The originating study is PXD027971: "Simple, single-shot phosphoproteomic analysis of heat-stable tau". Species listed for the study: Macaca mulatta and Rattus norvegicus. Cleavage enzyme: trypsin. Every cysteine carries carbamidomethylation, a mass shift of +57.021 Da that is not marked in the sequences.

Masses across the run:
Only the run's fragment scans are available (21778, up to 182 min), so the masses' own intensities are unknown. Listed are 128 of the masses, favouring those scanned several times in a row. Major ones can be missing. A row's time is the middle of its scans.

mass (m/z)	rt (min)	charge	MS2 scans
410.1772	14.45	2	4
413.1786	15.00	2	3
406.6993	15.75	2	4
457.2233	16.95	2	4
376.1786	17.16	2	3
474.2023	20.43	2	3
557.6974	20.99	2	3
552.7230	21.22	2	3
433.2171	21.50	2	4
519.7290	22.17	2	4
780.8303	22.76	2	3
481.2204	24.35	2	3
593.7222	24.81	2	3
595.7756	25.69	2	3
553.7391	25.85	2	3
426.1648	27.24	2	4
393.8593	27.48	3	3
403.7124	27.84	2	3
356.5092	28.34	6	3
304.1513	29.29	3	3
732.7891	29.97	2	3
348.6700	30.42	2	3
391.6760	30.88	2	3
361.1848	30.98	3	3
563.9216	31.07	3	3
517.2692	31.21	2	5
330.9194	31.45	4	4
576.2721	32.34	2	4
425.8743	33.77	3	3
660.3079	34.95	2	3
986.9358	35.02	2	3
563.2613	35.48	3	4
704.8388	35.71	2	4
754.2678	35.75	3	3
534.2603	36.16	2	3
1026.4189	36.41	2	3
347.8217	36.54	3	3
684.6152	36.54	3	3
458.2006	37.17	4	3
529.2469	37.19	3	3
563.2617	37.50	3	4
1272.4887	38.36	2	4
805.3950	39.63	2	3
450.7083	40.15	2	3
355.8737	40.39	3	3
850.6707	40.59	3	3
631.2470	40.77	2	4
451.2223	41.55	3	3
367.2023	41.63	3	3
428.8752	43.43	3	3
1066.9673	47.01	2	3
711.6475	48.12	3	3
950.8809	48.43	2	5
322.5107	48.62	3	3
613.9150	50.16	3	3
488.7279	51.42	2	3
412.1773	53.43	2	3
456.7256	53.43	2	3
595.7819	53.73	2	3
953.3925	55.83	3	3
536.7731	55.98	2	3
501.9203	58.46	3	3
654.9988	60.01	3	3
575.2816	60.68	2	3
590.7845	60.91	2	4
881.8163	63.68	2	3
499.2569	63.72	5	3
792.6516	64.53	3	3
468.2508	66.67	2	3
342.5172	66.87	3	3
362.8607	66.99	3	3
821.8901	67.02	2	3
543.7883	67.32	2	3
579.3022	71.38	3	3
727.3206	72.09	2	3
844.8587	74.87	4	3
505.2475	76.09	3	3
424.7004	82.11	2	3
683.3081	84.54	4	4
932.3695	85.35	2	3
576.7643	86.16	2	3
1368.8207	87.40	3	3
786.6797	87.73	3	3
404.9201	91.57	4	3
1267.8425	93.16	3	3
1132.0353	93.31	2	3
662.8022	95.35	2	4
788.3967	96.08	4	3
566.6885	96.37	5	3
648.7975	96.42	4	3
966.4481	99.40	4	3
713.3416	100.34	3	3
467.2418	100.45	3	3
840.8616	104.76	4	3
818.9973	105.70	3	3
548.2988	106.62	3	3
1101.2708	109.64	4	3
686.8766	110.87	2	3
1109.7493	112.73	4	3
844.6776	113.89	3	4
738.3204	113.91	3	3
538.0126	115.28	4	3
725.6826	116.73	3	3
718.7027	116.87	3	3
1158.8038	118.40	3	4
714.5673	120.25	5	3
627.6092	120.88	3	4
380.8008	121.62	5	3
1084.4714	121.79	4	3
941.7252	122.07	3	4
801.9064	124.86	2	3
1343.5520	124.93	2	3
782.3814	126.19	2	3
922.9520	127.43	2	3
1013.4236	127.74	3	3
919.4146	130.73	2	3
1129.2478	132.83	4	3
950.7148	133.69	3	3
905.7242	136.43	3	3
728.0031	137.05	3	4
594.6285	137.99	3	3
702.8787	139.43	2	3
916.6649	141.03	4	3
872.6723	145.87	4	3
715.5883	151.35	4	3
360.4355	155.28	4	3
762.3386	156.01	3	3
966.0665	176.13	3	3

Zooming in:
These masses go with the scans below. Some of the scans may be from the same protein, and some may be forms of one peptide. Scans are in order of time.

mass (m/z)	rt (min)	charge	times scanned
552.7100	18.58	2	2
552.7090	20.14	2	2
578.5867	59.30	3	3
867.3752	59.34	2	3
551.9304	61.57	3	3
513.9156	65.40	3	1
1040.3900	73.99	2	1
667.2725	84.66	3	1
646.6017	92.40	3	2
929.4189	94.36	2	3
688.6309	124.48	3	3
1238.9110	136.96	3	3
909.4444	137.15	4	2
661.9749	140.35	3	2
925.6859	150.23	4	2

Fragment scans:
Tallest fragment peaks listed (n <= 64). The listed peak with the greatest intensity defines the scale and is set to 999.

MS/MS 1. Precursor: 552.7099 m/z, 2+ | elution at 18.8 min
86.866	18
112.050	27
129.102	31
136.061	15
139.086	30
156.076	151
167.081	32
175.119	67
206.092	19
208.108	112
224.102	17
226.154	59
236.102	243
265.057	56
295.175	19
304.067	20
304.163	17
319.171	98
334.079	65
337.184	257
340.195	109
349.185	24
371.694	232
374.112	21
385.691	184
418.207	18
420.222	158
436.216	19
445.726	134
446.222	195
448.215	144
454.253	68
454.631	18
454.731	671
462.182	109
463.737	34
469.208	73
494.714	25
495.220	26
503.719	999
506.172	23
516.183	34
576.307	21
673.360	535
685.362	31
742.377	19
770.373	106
Interpretation: S(+79.97)PS(+79.97)PKESGR [firm, 99%]
Protein: Microtubule associated protein 1A (EGK_17426, G7MX09)
Peak annotations: 167.08 = b2-H3PO4; 175.12 = y1; 226.15 = PK internal; 265.06 = b2; 319.17 = y3; 334.08 = b3-H3PO4; 337.18 = y6 2+; 371.69 = y7-H3PO4 2+; 420.22 = y8-H3PO4 2+; 448.22 = y4; 469.21 = y8 2+; 503.72 = prec-H3PO4 2+; 576.31 = y5; 673.36 = y6; 742.38 = y7-H3PO4

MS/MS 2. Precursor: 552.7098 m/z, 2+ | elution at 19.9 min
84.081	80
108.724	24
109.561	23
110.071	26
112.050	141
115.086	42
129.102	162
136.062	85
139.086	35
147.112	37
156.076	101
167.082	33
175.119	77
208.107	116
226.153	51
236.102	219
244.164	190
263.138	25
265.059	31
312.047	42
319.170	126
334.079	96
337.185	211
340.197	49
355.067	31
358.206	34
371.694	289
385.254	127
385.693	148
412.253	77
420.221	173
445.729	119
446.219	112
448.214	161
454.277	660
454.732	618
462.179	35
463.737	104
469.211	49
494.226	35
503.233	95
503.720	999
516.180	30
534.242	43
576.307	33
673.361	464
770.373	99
The same precursor as scan 1. The peaks in common include that scan's b2, y1, y3, y4, y5, y6, y6 2+ and y8 2+.
Interpretation: S(+79.97)PS(+79.97)PKESGR [firm, 99%]
Protein: Microtubule associated protein 1A (EGK_17426, G7MX09)
Peak annotations: 84.08 = imm. K-NH3; 167.08 = b2-H3PO4; 175.12 = y1; 226.15 = PK internal; 265.06 = b2; 319.17 = y3; 334.08 = b3-H3PO4; 337.19 = y6 2+; 371.69 = y7-H3PO4 2+; 420.22 = y8-H3PO4 2+; 448.21 = y4; 469.21 = y8 2+; 503.72 = prec-H3PO4 2+; 576.31 = y5; 673.36 = y6

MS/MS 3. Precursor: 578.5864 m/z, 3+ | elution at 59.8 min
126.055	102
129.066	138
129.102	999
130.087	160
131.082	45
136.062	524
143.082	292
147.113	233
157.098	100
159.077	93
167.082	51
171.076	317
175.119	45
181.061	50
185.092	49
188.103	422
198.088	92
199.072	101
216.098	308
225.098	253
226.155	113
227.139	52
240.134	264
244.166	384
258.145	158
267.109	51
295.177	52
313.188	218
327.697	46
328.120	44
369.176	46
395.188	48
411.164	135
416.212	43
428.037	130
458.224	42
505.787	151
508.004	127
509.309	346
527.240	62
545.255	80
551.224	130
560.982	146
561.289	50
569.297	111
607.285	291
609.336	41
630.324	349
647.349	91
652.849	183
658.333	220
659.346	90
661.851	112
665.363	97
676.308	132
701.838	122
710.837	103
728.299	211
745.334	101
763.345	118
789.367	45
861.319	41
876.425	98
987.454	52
Interpretation: NTSAEKELSS(+79.97)PVS(+79.97)PK [good, 85%]; or NTSAEKELS(+79.97)SPVS(+79.97)PK [speculative, 10%]
These differ only in where the modification sits.
Protein: Microtubule associated protein 1A (EGK_17426, G7MX09)
Peak annotations for the leading candidate: 129.10 = y1-H2O; 130.09 = y1-NH3; 147.11 = y1; 157.10 = y3-H3PO4 2+; 188.10 = a2; 198.09 = b2-H2O; 199.07 = b2-NH3; 216.10 = b2; 226.16 = y2-H2O; 227.14 = y2-NH3; 244.17 = y2; 313.19 = y3-H3PO4; 411.16 = y3; 416.21 = SAEK internal; 458.22 = AEKE internal; 509.31 = y5-H3PO4; 607.29 = y5; 676.31 = y6-H3PO4; 710.84 = y13-H3PO4 2+; 745.33 = b14-H3PO4 2+; 763.35 = y7-H3PO4; 861.32 = y7; 876.43 = y8-H3PO4

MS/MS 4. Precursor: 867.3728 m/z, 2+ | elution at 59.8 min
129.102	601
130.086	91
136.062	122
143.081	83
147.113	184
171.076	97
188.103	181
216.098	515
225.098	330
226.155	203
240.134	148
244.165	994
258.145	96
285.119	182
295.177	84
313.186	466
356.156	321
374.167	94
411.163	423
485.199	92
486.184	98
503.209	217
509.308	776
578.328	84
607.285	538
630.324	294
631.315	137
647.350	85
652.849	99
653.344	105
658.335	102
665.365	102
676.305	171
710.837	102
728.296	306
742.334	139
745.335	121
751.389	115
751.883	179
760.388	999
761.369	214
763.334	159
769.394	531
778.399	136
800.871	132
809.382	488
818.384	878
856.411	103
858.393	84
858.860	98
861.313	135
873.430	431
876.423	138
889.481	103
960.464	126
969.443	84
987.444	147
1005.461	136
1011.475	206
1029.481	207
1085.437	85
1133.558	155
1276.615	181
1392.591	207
Same neutral mass as scan 3, at another charge and at about the same time. Shared peaks include scan 3's b2, y1, y2, y3, y5 and y7.
Interpretation: NTSAEKELSS(+79.97)PVS(+79.97)PK [firm, 99%]
Protein: Microtubule associated protein 1A (EGK_17426, G7MX09)
Peak annotations: 129.10 = y1-H2O; 130.09 = y1-NH3; 147.11 = y1; 188.10 = a2; 216.10 = b2; 226.16 = y2-H2O; 240.13 = EK-H2O internal; 244.17 = y2; 258.15 = EK internal; 285.12 = b3-H2O; 313.19 = y3-H3PO4; 356.16 = b4-H2O; 374.17 = b4; 411.16 = y3; 485.20 = b5-H2O; 486.18 = b5-NH3; 503.21 = b5; 509.31 = y5-H3PO4; 607.29 = y5; 676.31 = y6-H3PO4; 710.84 = y13-H3PO4 2+; 742.33 = b7-H2O; 745.34 = b14-H3PO4 2+; 761.37 = y14-H3PO4 2+; 763.33 = y7-H3PO4; 818.38 = prec-H3PO4 2+; 856.41 = b8-NH3; 858.86 = prec-NH3 2+; 861.31 = y7; 873.43 = b8; 876.42 = y8-H3PO4; 960.46 = b9; 1005.46 = y9-H3PO4; 1029.48 = b10-H3PO4; 1085.44 = y9-H2O; 1133.56 = y10-H3PO4; 1392.59 = b13-H3PO4

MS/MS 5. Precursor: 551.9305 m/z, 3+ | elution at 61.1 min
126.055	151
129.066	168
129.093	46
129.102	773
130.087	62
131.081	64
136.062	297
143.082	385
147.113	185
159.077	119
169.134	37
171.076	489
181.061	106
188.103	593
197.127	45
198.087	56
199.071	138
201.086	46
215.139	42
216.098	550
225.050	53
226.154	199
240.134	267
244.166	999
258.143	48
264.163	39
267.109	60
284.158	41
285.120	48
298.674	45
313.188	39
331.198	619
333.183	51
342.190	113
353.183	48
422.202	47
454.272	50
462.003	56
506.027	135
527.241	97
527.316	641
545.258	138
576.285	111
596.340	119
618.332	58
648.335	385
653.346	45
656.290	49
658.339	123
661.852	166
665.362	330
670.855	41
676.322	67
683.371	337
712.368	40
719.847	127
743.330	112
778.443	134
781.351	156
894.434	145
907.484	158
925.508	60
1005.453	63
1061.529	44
Compared with scan 4, this peptide measures about 79.96 Da lighter. Shared peaks include that scan's b2, y1 and y2. Moved by the same mass: that scan's y3 to 331.20, y5 to 527.32, y7 to 781.35.
Interpretation: NTSAEKELSS(+79.97)PVSPK [good, 95%]
Protein: Microtubule associated protein 1A (EGK_17426, G7MX09)
Peak annotations: 129.10 = y1-H2O; 130.09 = y1-NH3; 131.08 = SA-CO internal; 147.11 = y1; 159.08 = SA internal; 169.13 = PV-CO internal; 188.10 = a2; 197.13 = PV internal; 198.09 = b2-H2O; 199.07 = b2-NH3; 201.09 = AE internal; 216.10 = b2; 226.15 = y2-H2O; 240.13 = EK-H2O internal; 244.17 = y2; 258.14 = EK internal; 264.16 = y5 2+; 284.16 = PVS internal; 285.12 = b3-H2O; 298.67 = y6-H3PO4 2+; 313.19 = y3-H2O; 331.20 = y3; 342.19 = y7-H3PO4 2+; 527.32 = y5; 576.29 = y10 2+; 596.34 = y6-H3PO4; 670.86 = y13-H3PO4 2+; 676.32 = y12 2+; 683.37 = y7-H3PO4; 719.85 = y13 2+; 781.35 = y7; 894.43 = y8; 925.51 = y9-H3PO4

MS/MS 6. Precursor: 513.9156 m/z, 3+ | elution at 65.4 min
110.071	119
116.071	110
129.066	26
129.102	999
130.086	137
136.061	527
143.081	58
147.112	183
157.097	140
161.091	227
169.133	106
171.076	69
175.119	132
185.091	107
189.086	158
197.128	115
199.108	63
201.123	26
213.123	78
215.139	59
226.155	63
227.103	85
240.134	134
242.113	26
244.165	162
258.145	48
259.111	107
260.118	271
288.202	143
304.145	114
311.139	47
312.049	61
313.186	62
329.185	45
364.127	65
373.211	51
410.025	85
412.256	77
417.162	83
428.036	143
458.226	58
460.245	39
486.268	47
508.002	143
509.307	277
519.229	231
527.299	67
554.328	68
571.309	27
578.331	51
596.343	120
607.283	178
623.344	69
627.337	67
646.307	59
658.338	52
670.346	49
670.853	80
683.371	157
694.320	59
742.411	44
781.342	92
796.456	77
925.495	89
Compared with scan 5, the neutral mass is about 114.04 Da lighter. Recurring here: that scan's y1, y2 and y7.
Interpretation: TSAEKELSSPVS(+79.97)PK [firm, 99%]
Protein: Microtubule associated protein 1A (EGK_17426, G7MX09)
Peak annotations: 129.10 = y1-H2O; 130.09 = y1-NH3; 147.11 = y1; 157.10 = y3-H3PO4 2+; 161.09 = a2; 171.08 = b2-H2O; 189.09 = b2; 226.16 = y2-H2O; 242.11 = b3-H2O; 244.17 = y2; 304.15 = y5 2+; 313.19 = y3-H3PO4; 364.13 = PVS(+79.97) internal; 412.26 = y4-H3PO4; 458.23 = b9-H2O 2+; 509.31 = y5-H3PO4; 527.30 = y10-H3PO4 2+; 596.34 = y6-H3PO4; 607.28 = y5; 627.34 = y12-H3PO4 2+; 646.31 = b6; 670.85 = y13-H3PO4 2+; 683.37 = y7-H3PO4; 694.32 = y6; 781.34 = y7; 796.46 = y8-H3PO4; 925.50 = y9-H3PO4

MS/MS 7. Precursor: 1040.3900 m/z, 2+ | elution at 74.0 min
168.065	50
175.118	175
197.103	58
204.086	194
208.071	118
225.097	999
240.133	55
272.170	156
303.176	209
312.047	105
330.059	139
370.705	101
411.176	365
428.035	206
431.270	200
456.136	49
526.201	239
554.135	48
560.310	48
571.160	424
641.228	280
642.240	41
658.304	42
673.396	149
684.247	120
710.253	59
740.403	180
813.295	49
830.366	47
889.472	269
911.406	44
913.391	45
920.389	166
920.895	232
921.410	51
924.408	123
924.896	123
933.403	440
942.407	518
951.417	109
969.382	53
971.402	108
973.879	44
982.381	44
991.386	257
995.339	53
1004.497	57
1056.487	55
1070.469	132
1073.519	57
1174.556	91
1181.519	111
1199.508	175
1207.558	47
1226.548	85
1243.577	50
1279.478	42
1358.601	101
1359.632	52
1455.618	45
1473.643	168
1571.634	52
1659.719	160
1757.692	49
Interpretation: SHWDDS(+79.97)TS(+79.97)DSELEKGAR [good, 90%]; or SHWDDS(+79.97)T(+79.97)SDSELEKGAR [speculative, 5%]
These differ only in where the modification sits.
Protein: Microtubule associated protein 1A (EGK_17426, G7MX09)
Peak annotations for the leading candidate: 175.12 = y1; 197.10 = a2; 225.10 = b2; 303.18 = y3; 411.18 = b3; 431.27 = y4; 526.20 = b4; 560.31 = y5; 641.23 = b5; 673.40 = y6; 710.25 = b6-H3PO4; 889.47 = y8; 991.39 = prec-H3PO4 2+; 1004.50 = y9; 1073.52 = y10-H3PO4; 1174.56 = y11-H3PO4; 1757.69 = y15-H3PO4

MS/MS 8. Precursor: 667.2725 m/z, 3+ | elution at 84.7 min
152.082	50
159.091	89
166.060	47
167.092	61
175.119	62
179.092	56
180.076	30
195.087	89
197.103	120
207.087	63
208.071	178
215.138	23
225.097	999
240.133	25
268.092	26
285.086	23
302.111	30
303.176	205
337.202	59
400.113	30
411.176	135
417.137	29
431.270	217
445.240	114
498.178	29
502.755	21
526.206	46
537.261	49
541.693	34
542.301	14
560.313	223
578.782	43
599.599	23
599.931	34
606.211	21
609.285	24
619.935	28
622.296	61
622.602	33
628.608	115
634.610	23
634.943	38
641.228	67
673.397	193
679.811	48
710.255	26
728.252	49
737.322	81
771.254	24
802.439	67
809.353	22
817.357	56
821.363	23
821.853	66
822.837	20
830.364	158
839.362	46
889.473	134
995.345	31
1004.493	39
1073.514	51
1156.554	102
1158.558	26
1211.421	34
Compared with scan 7, the neutral mass is about 79.97 Da lighter. Shared peaks include scan 7's b5, y1, y3, y4, y5, y6, y8 and y9.
Interpretation: SHWDDSTS(+79.97)DSELEKGAR [good, 95%]
Protein: Microtubule associated protein 1A (EGK_17426, G7MX09)
Peak annotations: 159.09 = imm. W; 175.12 = y1; 197.10 = a2; 207.09 = b2-H2O; 225.10 = b2; 302.11 = WD internal; 303.18 = y3; 337.20 = y6 2+; 411.18 = b3; 417.14 = WDD internal; 431.27 = y4; 445.24 = y8 2+; 502.76 = y9 2+; 526.21 = b4; 537.26 = y10-H3PO4 2+; 542.30 = y5-H2O; 560.31 = y5; 634.61 = prec-H3PO4 3+; 634.94 = prec-H3PO4 3+ isotope; 641.23 = b5; 673.40 = y6; 710.26 = b6-H2O; 802.44 = y7; 839.36 = y15-H3PO4 2+; 889.47 = y8; 1004.49 = y9; 1073.51 = y10-H3PO4

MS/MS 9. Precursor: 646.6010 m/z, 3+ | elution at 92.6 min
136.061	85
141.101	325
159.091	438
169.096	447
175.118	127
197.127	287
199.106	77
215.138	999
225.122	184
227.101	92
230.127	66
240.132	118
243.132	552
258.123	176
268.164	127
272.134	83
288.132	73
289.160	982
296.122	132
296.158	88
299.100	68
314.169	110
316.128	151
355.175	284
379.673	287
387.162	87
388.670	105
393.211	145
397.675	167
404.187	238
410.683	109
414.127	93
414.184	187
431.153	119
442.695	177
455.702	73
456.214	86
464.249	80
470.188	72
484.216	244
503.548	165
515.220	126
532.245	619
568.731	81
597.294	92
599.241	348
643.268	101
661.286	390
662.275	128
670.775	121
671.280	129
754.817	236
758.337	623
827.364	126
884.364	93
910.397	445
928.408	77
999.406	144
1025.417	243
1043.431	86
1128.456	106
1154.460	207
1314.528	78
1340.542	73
Interpretation: ELAPAWEDTS(+79.97)PEQDNR [firm, 98%]
Protein: Microtubule associated protein 1A (EGK_17426, G7MX09)
Peak annotations: 141.10 = AP-CO internal; 159.09 = imm. W; 169.10 = AP internal; 175.12 = y1; 199.11 = PE-CO internal; 215.14 = a2; 225.12 = b2-H2O; 227.10 = PE internal; 230.13 = AW-CO internal; 240.13 = APA internal; 243.13 = b2; 258.12 = AW internal; 272.13 = y2-NH3; 288.13 = WE-CO internal; 289.16 = y2; 296.16 = b3-H2O; 314.17 = b3; 316.13 = WE internal; 355.18 = PAW internal; 379.67 = y6 2+; 387.16 = y3-NH3; 393.21 = b4-H2O; 404.19 = y3; 414.18 = y7-H3PO4 2+; 431.15 = WED internal; 464.25 = b5-H2O; 470.19 = PEQD internal; 484.22 = PAWE internal; 515.22 = y4-NH3; 532.25 = y4; 599.24 = PAWED internal; 661.29 = y5; 758.34 = y6; 827.36 = y7-H3PO4; 928.41 = y8-H3PO4; 1043.43 = y9-H3PO4

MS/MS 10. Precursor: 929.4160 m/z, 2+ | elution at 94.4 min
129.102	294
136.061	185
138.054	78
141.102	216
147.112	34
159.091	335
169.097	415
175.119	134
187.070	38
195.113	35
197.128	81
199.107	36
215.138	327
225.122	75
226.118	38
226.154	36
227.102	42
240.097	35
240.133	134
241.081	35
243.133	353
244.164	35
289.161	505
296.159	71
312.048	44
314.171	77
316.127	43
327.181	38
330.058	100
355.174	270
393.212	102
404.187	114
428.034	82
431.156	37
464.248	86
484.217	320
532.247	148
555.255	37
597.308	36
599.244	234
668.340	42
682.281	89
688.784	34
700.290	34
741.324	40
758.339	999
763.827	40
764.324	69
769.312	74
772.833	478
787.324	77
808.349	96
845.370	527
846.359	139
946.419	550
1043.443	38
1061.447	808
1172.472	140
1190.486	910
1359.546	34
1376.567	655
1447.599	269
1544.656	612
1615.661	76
Against scan 9, the neutral mass is about 79.96 Da lighter. The peaks in common include that scan's b2, b3, y1, y2, y3, y4 and y6.
Interpretation: ELAPAWEDTSPEQDNR [firm, 99%]
Protein: Microtubule associated protein 1A (EGK_17426, G7MX09)
Peak annotations: 141.10 = AP-CO internal; 159.09 = imm. W; 169.10 = AP internal; 175.12 = y1; 199.11 = PE-CO internal; 215.14 = a2; 225.12 = b2-H2O; 227.10 = PE internal; 240.13 = APA internal; 243.13 = b2; 289.16 = y2; 296.16 = b3-H2O; 314.17 = b3; 316.13 = WE internal; 355.17 = PAW internal; 393.21 = b4-H2O; 404.19 = y3; 431.16 = WED internal; 464.25 = b5-H2O; 484.22 = PAWE internal; 532.25 = y4; 599.24 = PAWED internal; 668.34 = b6; 688.78 = y11 2+; 700.29 = PAWEDT internal; 758.34 = y6; 763.83 = y13-H2O 2+; 764.32 = y13-NH3 2+; 772.83 = y13 2+; 808.35 = y14 2+; 845.37 = y7; 946.42 = y8; 1043.44 = y9-H2O; 1061.45 = y9; 1172.47 = y10-H2O; 1190.49 = y10; 1359.55 = y11-NH3; 1376.57 = y11; 1447.60 = y12; 1544.66 = y13

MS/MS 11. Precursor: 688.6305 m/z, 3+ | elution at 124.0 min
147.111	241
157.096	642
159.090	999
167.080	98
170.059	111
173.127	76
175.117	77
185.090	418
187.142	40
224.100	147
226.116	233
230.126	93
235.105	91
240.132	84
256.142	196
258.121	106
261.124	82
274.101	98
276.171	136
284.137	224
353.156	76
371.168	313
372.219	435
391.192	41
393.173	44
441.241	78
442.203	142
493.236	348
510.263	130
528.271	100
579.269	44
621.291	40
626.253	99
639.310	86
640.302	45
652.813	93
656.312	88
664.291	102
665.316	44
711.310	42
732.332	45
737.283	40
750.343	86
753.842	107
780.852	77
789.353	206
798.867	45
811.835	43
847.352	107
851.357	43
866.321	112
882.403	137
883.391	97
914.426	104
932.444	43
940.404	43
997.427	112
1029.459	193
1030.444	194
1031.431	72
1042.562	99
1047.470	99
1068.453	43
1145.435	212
Interpretation: SPWASDFKDFQESS(+79.97)PQK [good, 90%]; or SPWASDFKDFQES(+79.97)SPQK [speculative, 10%]
These differ only in where the modification sits.
Protein: Microtubule associated protein 1A (EGK_17426, G7MX09)
Peak annotations for the leading candidate: 147.11 = y1; 157.10 = a2; 159.09 = imm. W; 167.08 = b2-H2O; 185.09 = b2; 226.12 = PQ internal; 230.13 = WA-CO internal; 256.14 = PW-CO internal; 258.12 = WA internal; 274.10 = ASD internal; 276.17 = FK internal; 284.14 = PW internal; 353.16 = b3-H2O; 371.17 = b3; 372.22 = y3; 391.19 = DFK internal; 441.24 = y4-H3PO4; 442.20 = b4; 528.27 = y5-H3PO4; 626.25 = y5; 711.31 = b12-NH3 2+; 737.28 = y6-H2O; 811.84 = y13 2+; 847.35 = y14 2+; 866.32 = y7-NH3; 932.44 = y8-H3PO4; 940.40 = y15 2+; 1047.47 = y9-H3PO4; 1145.44 = y9

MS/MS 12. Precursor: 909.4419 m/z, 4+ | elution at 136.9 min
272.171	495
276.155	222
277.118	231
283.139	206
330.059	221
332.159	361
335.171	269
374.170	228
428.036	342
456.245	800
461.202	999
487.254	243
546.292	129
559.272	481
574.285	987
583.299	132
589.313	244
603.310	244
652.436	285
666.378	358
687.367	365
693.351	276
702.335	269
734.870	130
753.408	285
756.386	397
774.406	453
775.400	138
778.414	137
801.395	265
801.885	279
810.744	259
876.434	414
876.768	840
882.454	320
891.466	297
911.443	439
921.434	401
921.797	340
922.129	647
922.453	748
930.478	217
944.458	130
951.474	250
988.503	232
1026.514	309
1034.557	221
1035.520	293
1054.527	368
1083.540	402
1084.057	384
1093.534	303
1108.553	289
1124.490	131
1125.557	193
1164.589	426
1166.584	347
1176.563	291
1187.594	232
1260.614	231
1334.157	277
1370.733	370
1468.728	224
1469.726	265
Interpretation: SPFEIISPPAS(+79.97)PPEM(+15.99)VGQRVPSAPGQESPIPDPK [fair, 80%]; or SPFEIIS(+79.97)PPASPPEM(+15.99)VGQRVPSAPGQESPIPDPK [speculative, 10%]
These differ only in where the modification sits.
Protein: Microtubule associated protein 1A (EGK_17426, G7MX09)
Peak annotations for the leading candidate: 283.14 = PGQ internal; 332.16 = b3; 374.17 = PFE internal; 456.25 = y4; 461.20 = b4; 487.25 = PFEI internal; 546.29 = a5; 574.29 = b5; 666.38 = y6; 687.37 = b6; 753.41 = y7; 756.39 = b7-H2O; 774.41 = b7; 882.45 = y8; 930.48 = y18 2+; 1108.55 = b11-H3PO4; 1164.59 = y11; 1166.58 = y22 2+

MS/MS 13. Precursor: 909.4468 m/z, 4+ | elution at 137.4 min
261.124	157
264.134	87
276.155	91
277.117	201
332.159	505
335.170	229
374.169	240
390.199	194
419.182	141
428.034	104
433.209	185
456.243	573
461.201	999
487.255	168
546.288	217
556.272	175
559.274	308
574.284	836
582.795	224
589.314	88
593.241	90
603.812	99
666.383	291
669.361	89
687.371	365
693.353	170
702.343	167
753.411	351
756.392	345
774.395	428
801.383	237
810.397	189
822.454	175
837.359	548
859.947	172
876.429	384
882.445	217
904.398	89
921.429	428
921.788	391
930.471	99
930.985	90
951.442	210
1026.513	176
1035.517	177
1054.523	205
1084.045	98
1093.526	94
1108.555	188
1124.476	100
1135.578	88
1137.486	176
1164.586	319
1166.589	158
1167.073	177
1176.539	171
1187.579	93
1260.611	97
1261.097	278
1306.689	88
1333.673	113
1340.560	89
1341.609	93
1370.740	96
Interpretation: SPFEIISPPAS(+79.97)PPEM(+15.99)VGQRVPSAPGQESPIPDPK [good, 85%]
Protein: Microtubule associated protein 1A (EGK_17426, G7MX09)
Peak annotations: 277.12 = FE internal; 332.16 = b3; 374.17 = PFE internal; 390.20 = FEI internal; 433.21 = a4; 456.24 = y4; 461.20 = b4; 487.26 = PFEI internal; 546.29 = a5; 556.27 = b5-H2O; 574.28 = b5; 582.80 = y11 2+; 666.38 = y6; 669.36 = b6-H2O; 687.37 = b6; 753.41 = y7; 756.39 = b7-H2O; 774.40 = b7; 810.40 = y23 3+; 882.45 = y8; 930.47 = y18 2+; 1108.56 = b11-H3PO4; 1164.59 = y11; 1166.59 = y22 2+; 1333.67 = y26-H3PO4 2+

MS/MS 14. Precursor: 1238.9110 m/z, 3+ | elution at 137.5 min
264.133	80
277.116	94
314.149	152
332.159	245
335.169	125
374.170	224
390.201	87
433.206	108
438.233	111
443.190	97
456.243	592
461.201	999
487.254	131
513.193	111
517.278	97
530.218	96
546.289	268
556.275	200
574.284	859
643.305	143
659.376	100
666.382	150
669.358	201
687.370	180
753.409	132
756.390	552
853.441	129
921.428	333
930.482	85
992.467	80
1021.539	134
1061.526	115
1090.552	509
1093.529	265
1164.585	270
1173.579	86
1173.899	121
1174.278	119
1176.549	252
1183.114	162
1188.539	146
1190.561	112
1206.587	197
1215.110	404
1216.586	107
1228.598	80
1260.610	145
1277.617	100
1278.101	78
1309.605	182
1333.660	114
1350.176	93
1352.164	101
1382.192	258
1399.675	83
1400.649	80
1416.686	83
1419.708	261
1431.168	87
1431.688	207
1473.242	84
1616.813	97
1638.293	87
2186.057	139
Against scan 13, this peptide measures about 79.95 Da heavier. The peaks in common include scan 13's b4, b5, b6, y4, y6, y7, y11 and y18 2+.
Interpretation: SPFEIIS(+79.97)PPAS(+79.97)PPEM(+15.99)VGQRVPSAPGQESPIPDPK [good, 90%]
Protein: Microtubule associated protein 1A (EGK_17426, G7MX09)
Peak annotations: 277.12 = FE internal; 314.15 = b3-H2O; 332.16 = b3; 374.17 = PFE internal; 390.20 = FEI internal; 433.21 = a4; 438.23 = y4-H2O; 443.19 = b4-H2O; 456.24 = y4; 461.20 = b4; 487.25 = PFEI internal; 546.29 = a5; 556.28 = b5-H2O; 574.28 = b5; 659.38 = a6; 666.38 = y6; 669.36 = b6-H2O; 687.37 = b6; 753.41 = y7; 756.39 = b7-H3PO4; 853.44 = b8-H3PO4; 930.48 = y18 2+; 1021.54 = b10-H3PO4; 1164.59 = y11; 1188.54 = b11-H3PO4; 1206.59 = y23-NH3 2+; 1215.11 = y23 2+; 1333.66 = y26-H3PO4 2+; 1382.19 = y27-H3PO4 2+; 1419.71 = y14; 1431.17 = y27 2+

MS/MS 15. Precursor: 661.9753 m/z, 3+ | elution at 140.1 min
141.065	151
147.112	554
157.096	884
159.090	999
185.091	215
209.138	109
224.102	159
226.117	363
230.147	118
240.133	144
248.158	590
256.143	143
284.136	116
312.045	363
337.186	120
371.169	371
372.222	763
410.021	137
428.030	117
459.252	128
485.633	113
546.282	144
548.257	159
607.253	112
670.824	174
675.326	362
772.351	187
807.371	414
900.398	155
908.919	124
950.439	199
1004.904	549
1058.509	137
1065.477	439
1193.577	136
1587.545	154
Against scan 11, the neutral mass is about 79.97 Da lighter. The peaks in common include that scan's b2, b3, y1 and y3. Moved by the same mass, divided by the ion's charge: that scan's y5 to 546.28, y9 to 1065.48, y14 2+ to 807.37.
Interpretation: SPWASDFKDFQESSPQK [firm, 99%]
Protein: Microtubule associated protein 1A (EGK_17426, G7MX09)
Peak annotations: 147.11 = y1; 157.10 = a2; 159.09 = imm. W; 185.09 = b2; 226.12 = PQ internal; 256.14 = PW-CO internal; 284.14 = PW internal; 371.17 = b3; 372.22 = y3; 459.25 = y4; 546.28 = y5; 670.82 = y11 2+; 675.33 = y6; 807.37 = y14 2+; 900.40 = y15 2+; 950.44 = y8; 1065.48 = y9; 1193.58 = y10

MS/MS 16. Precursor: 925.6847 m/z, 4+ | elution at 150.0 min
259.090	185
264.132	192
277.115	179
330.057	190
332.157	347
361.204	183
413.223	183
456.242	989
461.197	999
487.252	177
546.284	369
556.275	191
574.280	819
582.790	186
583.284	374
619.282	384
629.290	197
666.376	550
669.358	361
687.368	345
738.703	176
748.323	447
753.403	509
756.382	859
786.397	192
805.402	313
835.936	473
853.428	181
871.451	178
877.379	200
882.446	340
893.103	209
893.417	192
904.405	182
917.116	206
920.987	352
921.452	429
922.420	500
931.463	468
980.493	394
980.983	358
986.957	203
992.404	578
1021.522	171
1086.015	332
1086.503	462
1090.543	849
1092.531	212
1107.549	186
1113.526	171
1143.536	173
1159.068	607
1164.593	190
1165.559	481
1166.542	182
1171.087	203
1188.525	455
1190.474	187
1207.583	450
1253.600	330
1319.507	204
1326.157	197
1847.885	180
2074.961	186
Interpretation: SPFEIIS(+79.97)PPAS(+79.97)PPEMVGQRVPSAPGQESPIPDPK as its M+1 isotope [tentative, 45%]; or SPFEIISPPAS(+79.97)PPEMVGQRVPS(+79.97)APGQ(+0.98)ESPIPDPK [speculative, 20%]; or SPFEIISPPAS(+79.97)PPEMVGQRVPS(+79.97)APGQESPIPDPK as its M+1 isotope [speculative, 15%]; or SPFEIIS(+79.97)PPASPPEMVGQRVPS(+79.97)APGQESPIPDPK as its M+1 isotope [speculative, 5%]
Protein: Microtubule associated protein 1A (EGK_17426, G7MX09)
Peak annotations for the leading candidate: 332.16 = b3; 456.24 = y4; 461.20 = b4; 487.25 = PFEI internal; 546.28 = a5; 556.28 = b5-H2O; 574.28 = b5; 582.79 = y11 2+; 666.38 = y6; 669.36 = b6-H2O; 687.37 = b6; 753.40 = y7; 756.38 = b7-H3PO4; 853.43 = b8-H3PO4; 882.45 = y8; 1021.52 = b10-H3PO4; 1164.59 = y11; 1188.53 = b11-H3PO4

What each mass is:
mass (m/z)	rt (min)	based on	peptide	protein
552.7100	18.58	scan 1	S(+79.97)PS(+79.97)PKESGR	Microtubule associated protein 1A (G7MX09)
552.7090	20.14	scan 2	S(+79.97)PS(+79.97)PKESGR	Microtubule associated protein 1A (G7MX09)
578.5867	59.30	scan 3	NTSAEKELSS(+79.97)PVS(+79.97)PK (site uncertain)	Microtubule associated protein 1A (G7MX09)
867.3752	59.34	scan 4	NTSAEKELSS(+79.97)PVS(+79.97)PK	Microtubule associated protein 1A (G7MX09)
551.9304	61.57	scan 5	NTSAEKELSS(+79.97)PVSPK	Microtubule associated protein 1A (G7MX09)
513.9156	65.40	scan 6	TSAEKELSSPVS(+79.97)PK	Microtubule associated protein 1A (G7MX09)
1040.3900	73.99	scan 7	SHWDDS(+79.97)TS(+79.97)DSELEKGAR (site uncertain)	Microtubule associated protein 1A (G7MX09)
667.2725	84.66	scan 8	SHWDDSTS(+79.97)DSELEKGAR	Microtubule associated protein 1A (G7MX09)
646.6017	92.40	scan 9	ELAPAWEDTS(+79.97)PEQDNR	Microtubule associated protein 1A (G7MX09)
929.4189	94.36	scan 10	ELAPAWEDTSPEQDNR	Microtubule associated protein 1A (G7MX09)
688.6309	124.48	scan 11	SPWASDFKDFQESS(+79.97)PQK (site uncertain)	Microtubule associated protein 1A (G7MX09)
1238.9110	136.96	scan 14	SPFEIIS(+79.97)PPAS(+79.97)PPEM(+15.99)VGQRVPSAPGQESPIPDPK	Microtubule associated protein 1A (G7MX09)
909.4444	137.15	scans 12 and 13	SPFEIISPPAS(+79.97)PPEM(+15.99)VGQRVPSAPGQESPIPDPK	Microtubule associated protein 1A (G7MX09)
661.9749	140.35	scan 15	SPWASDFKDFQESSPQK	Microtubule associated protein 1A (G7MX09)
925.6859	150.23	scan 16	SPFEIIS(+79.97)PPAS(+79.97)PPEMVGQRVPSAPGQESPIPDPK as its M+1 isotope (modification uncertain)	Microtubule associated protein 1A (G7MX09)

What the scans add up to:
- Scans 1, 2, 3, 4, 5, 6, 7, 8, 9, 10, 11, 12, 13, 14, 15 and 16: 7 peptides of Microtubule associated protein 1A (EGK_17426, G7MX09). These scans cover residues 1947-1962, 2030-2046, 2072-2105, 2291-2305 and 2371-2396 of its 2992 residues.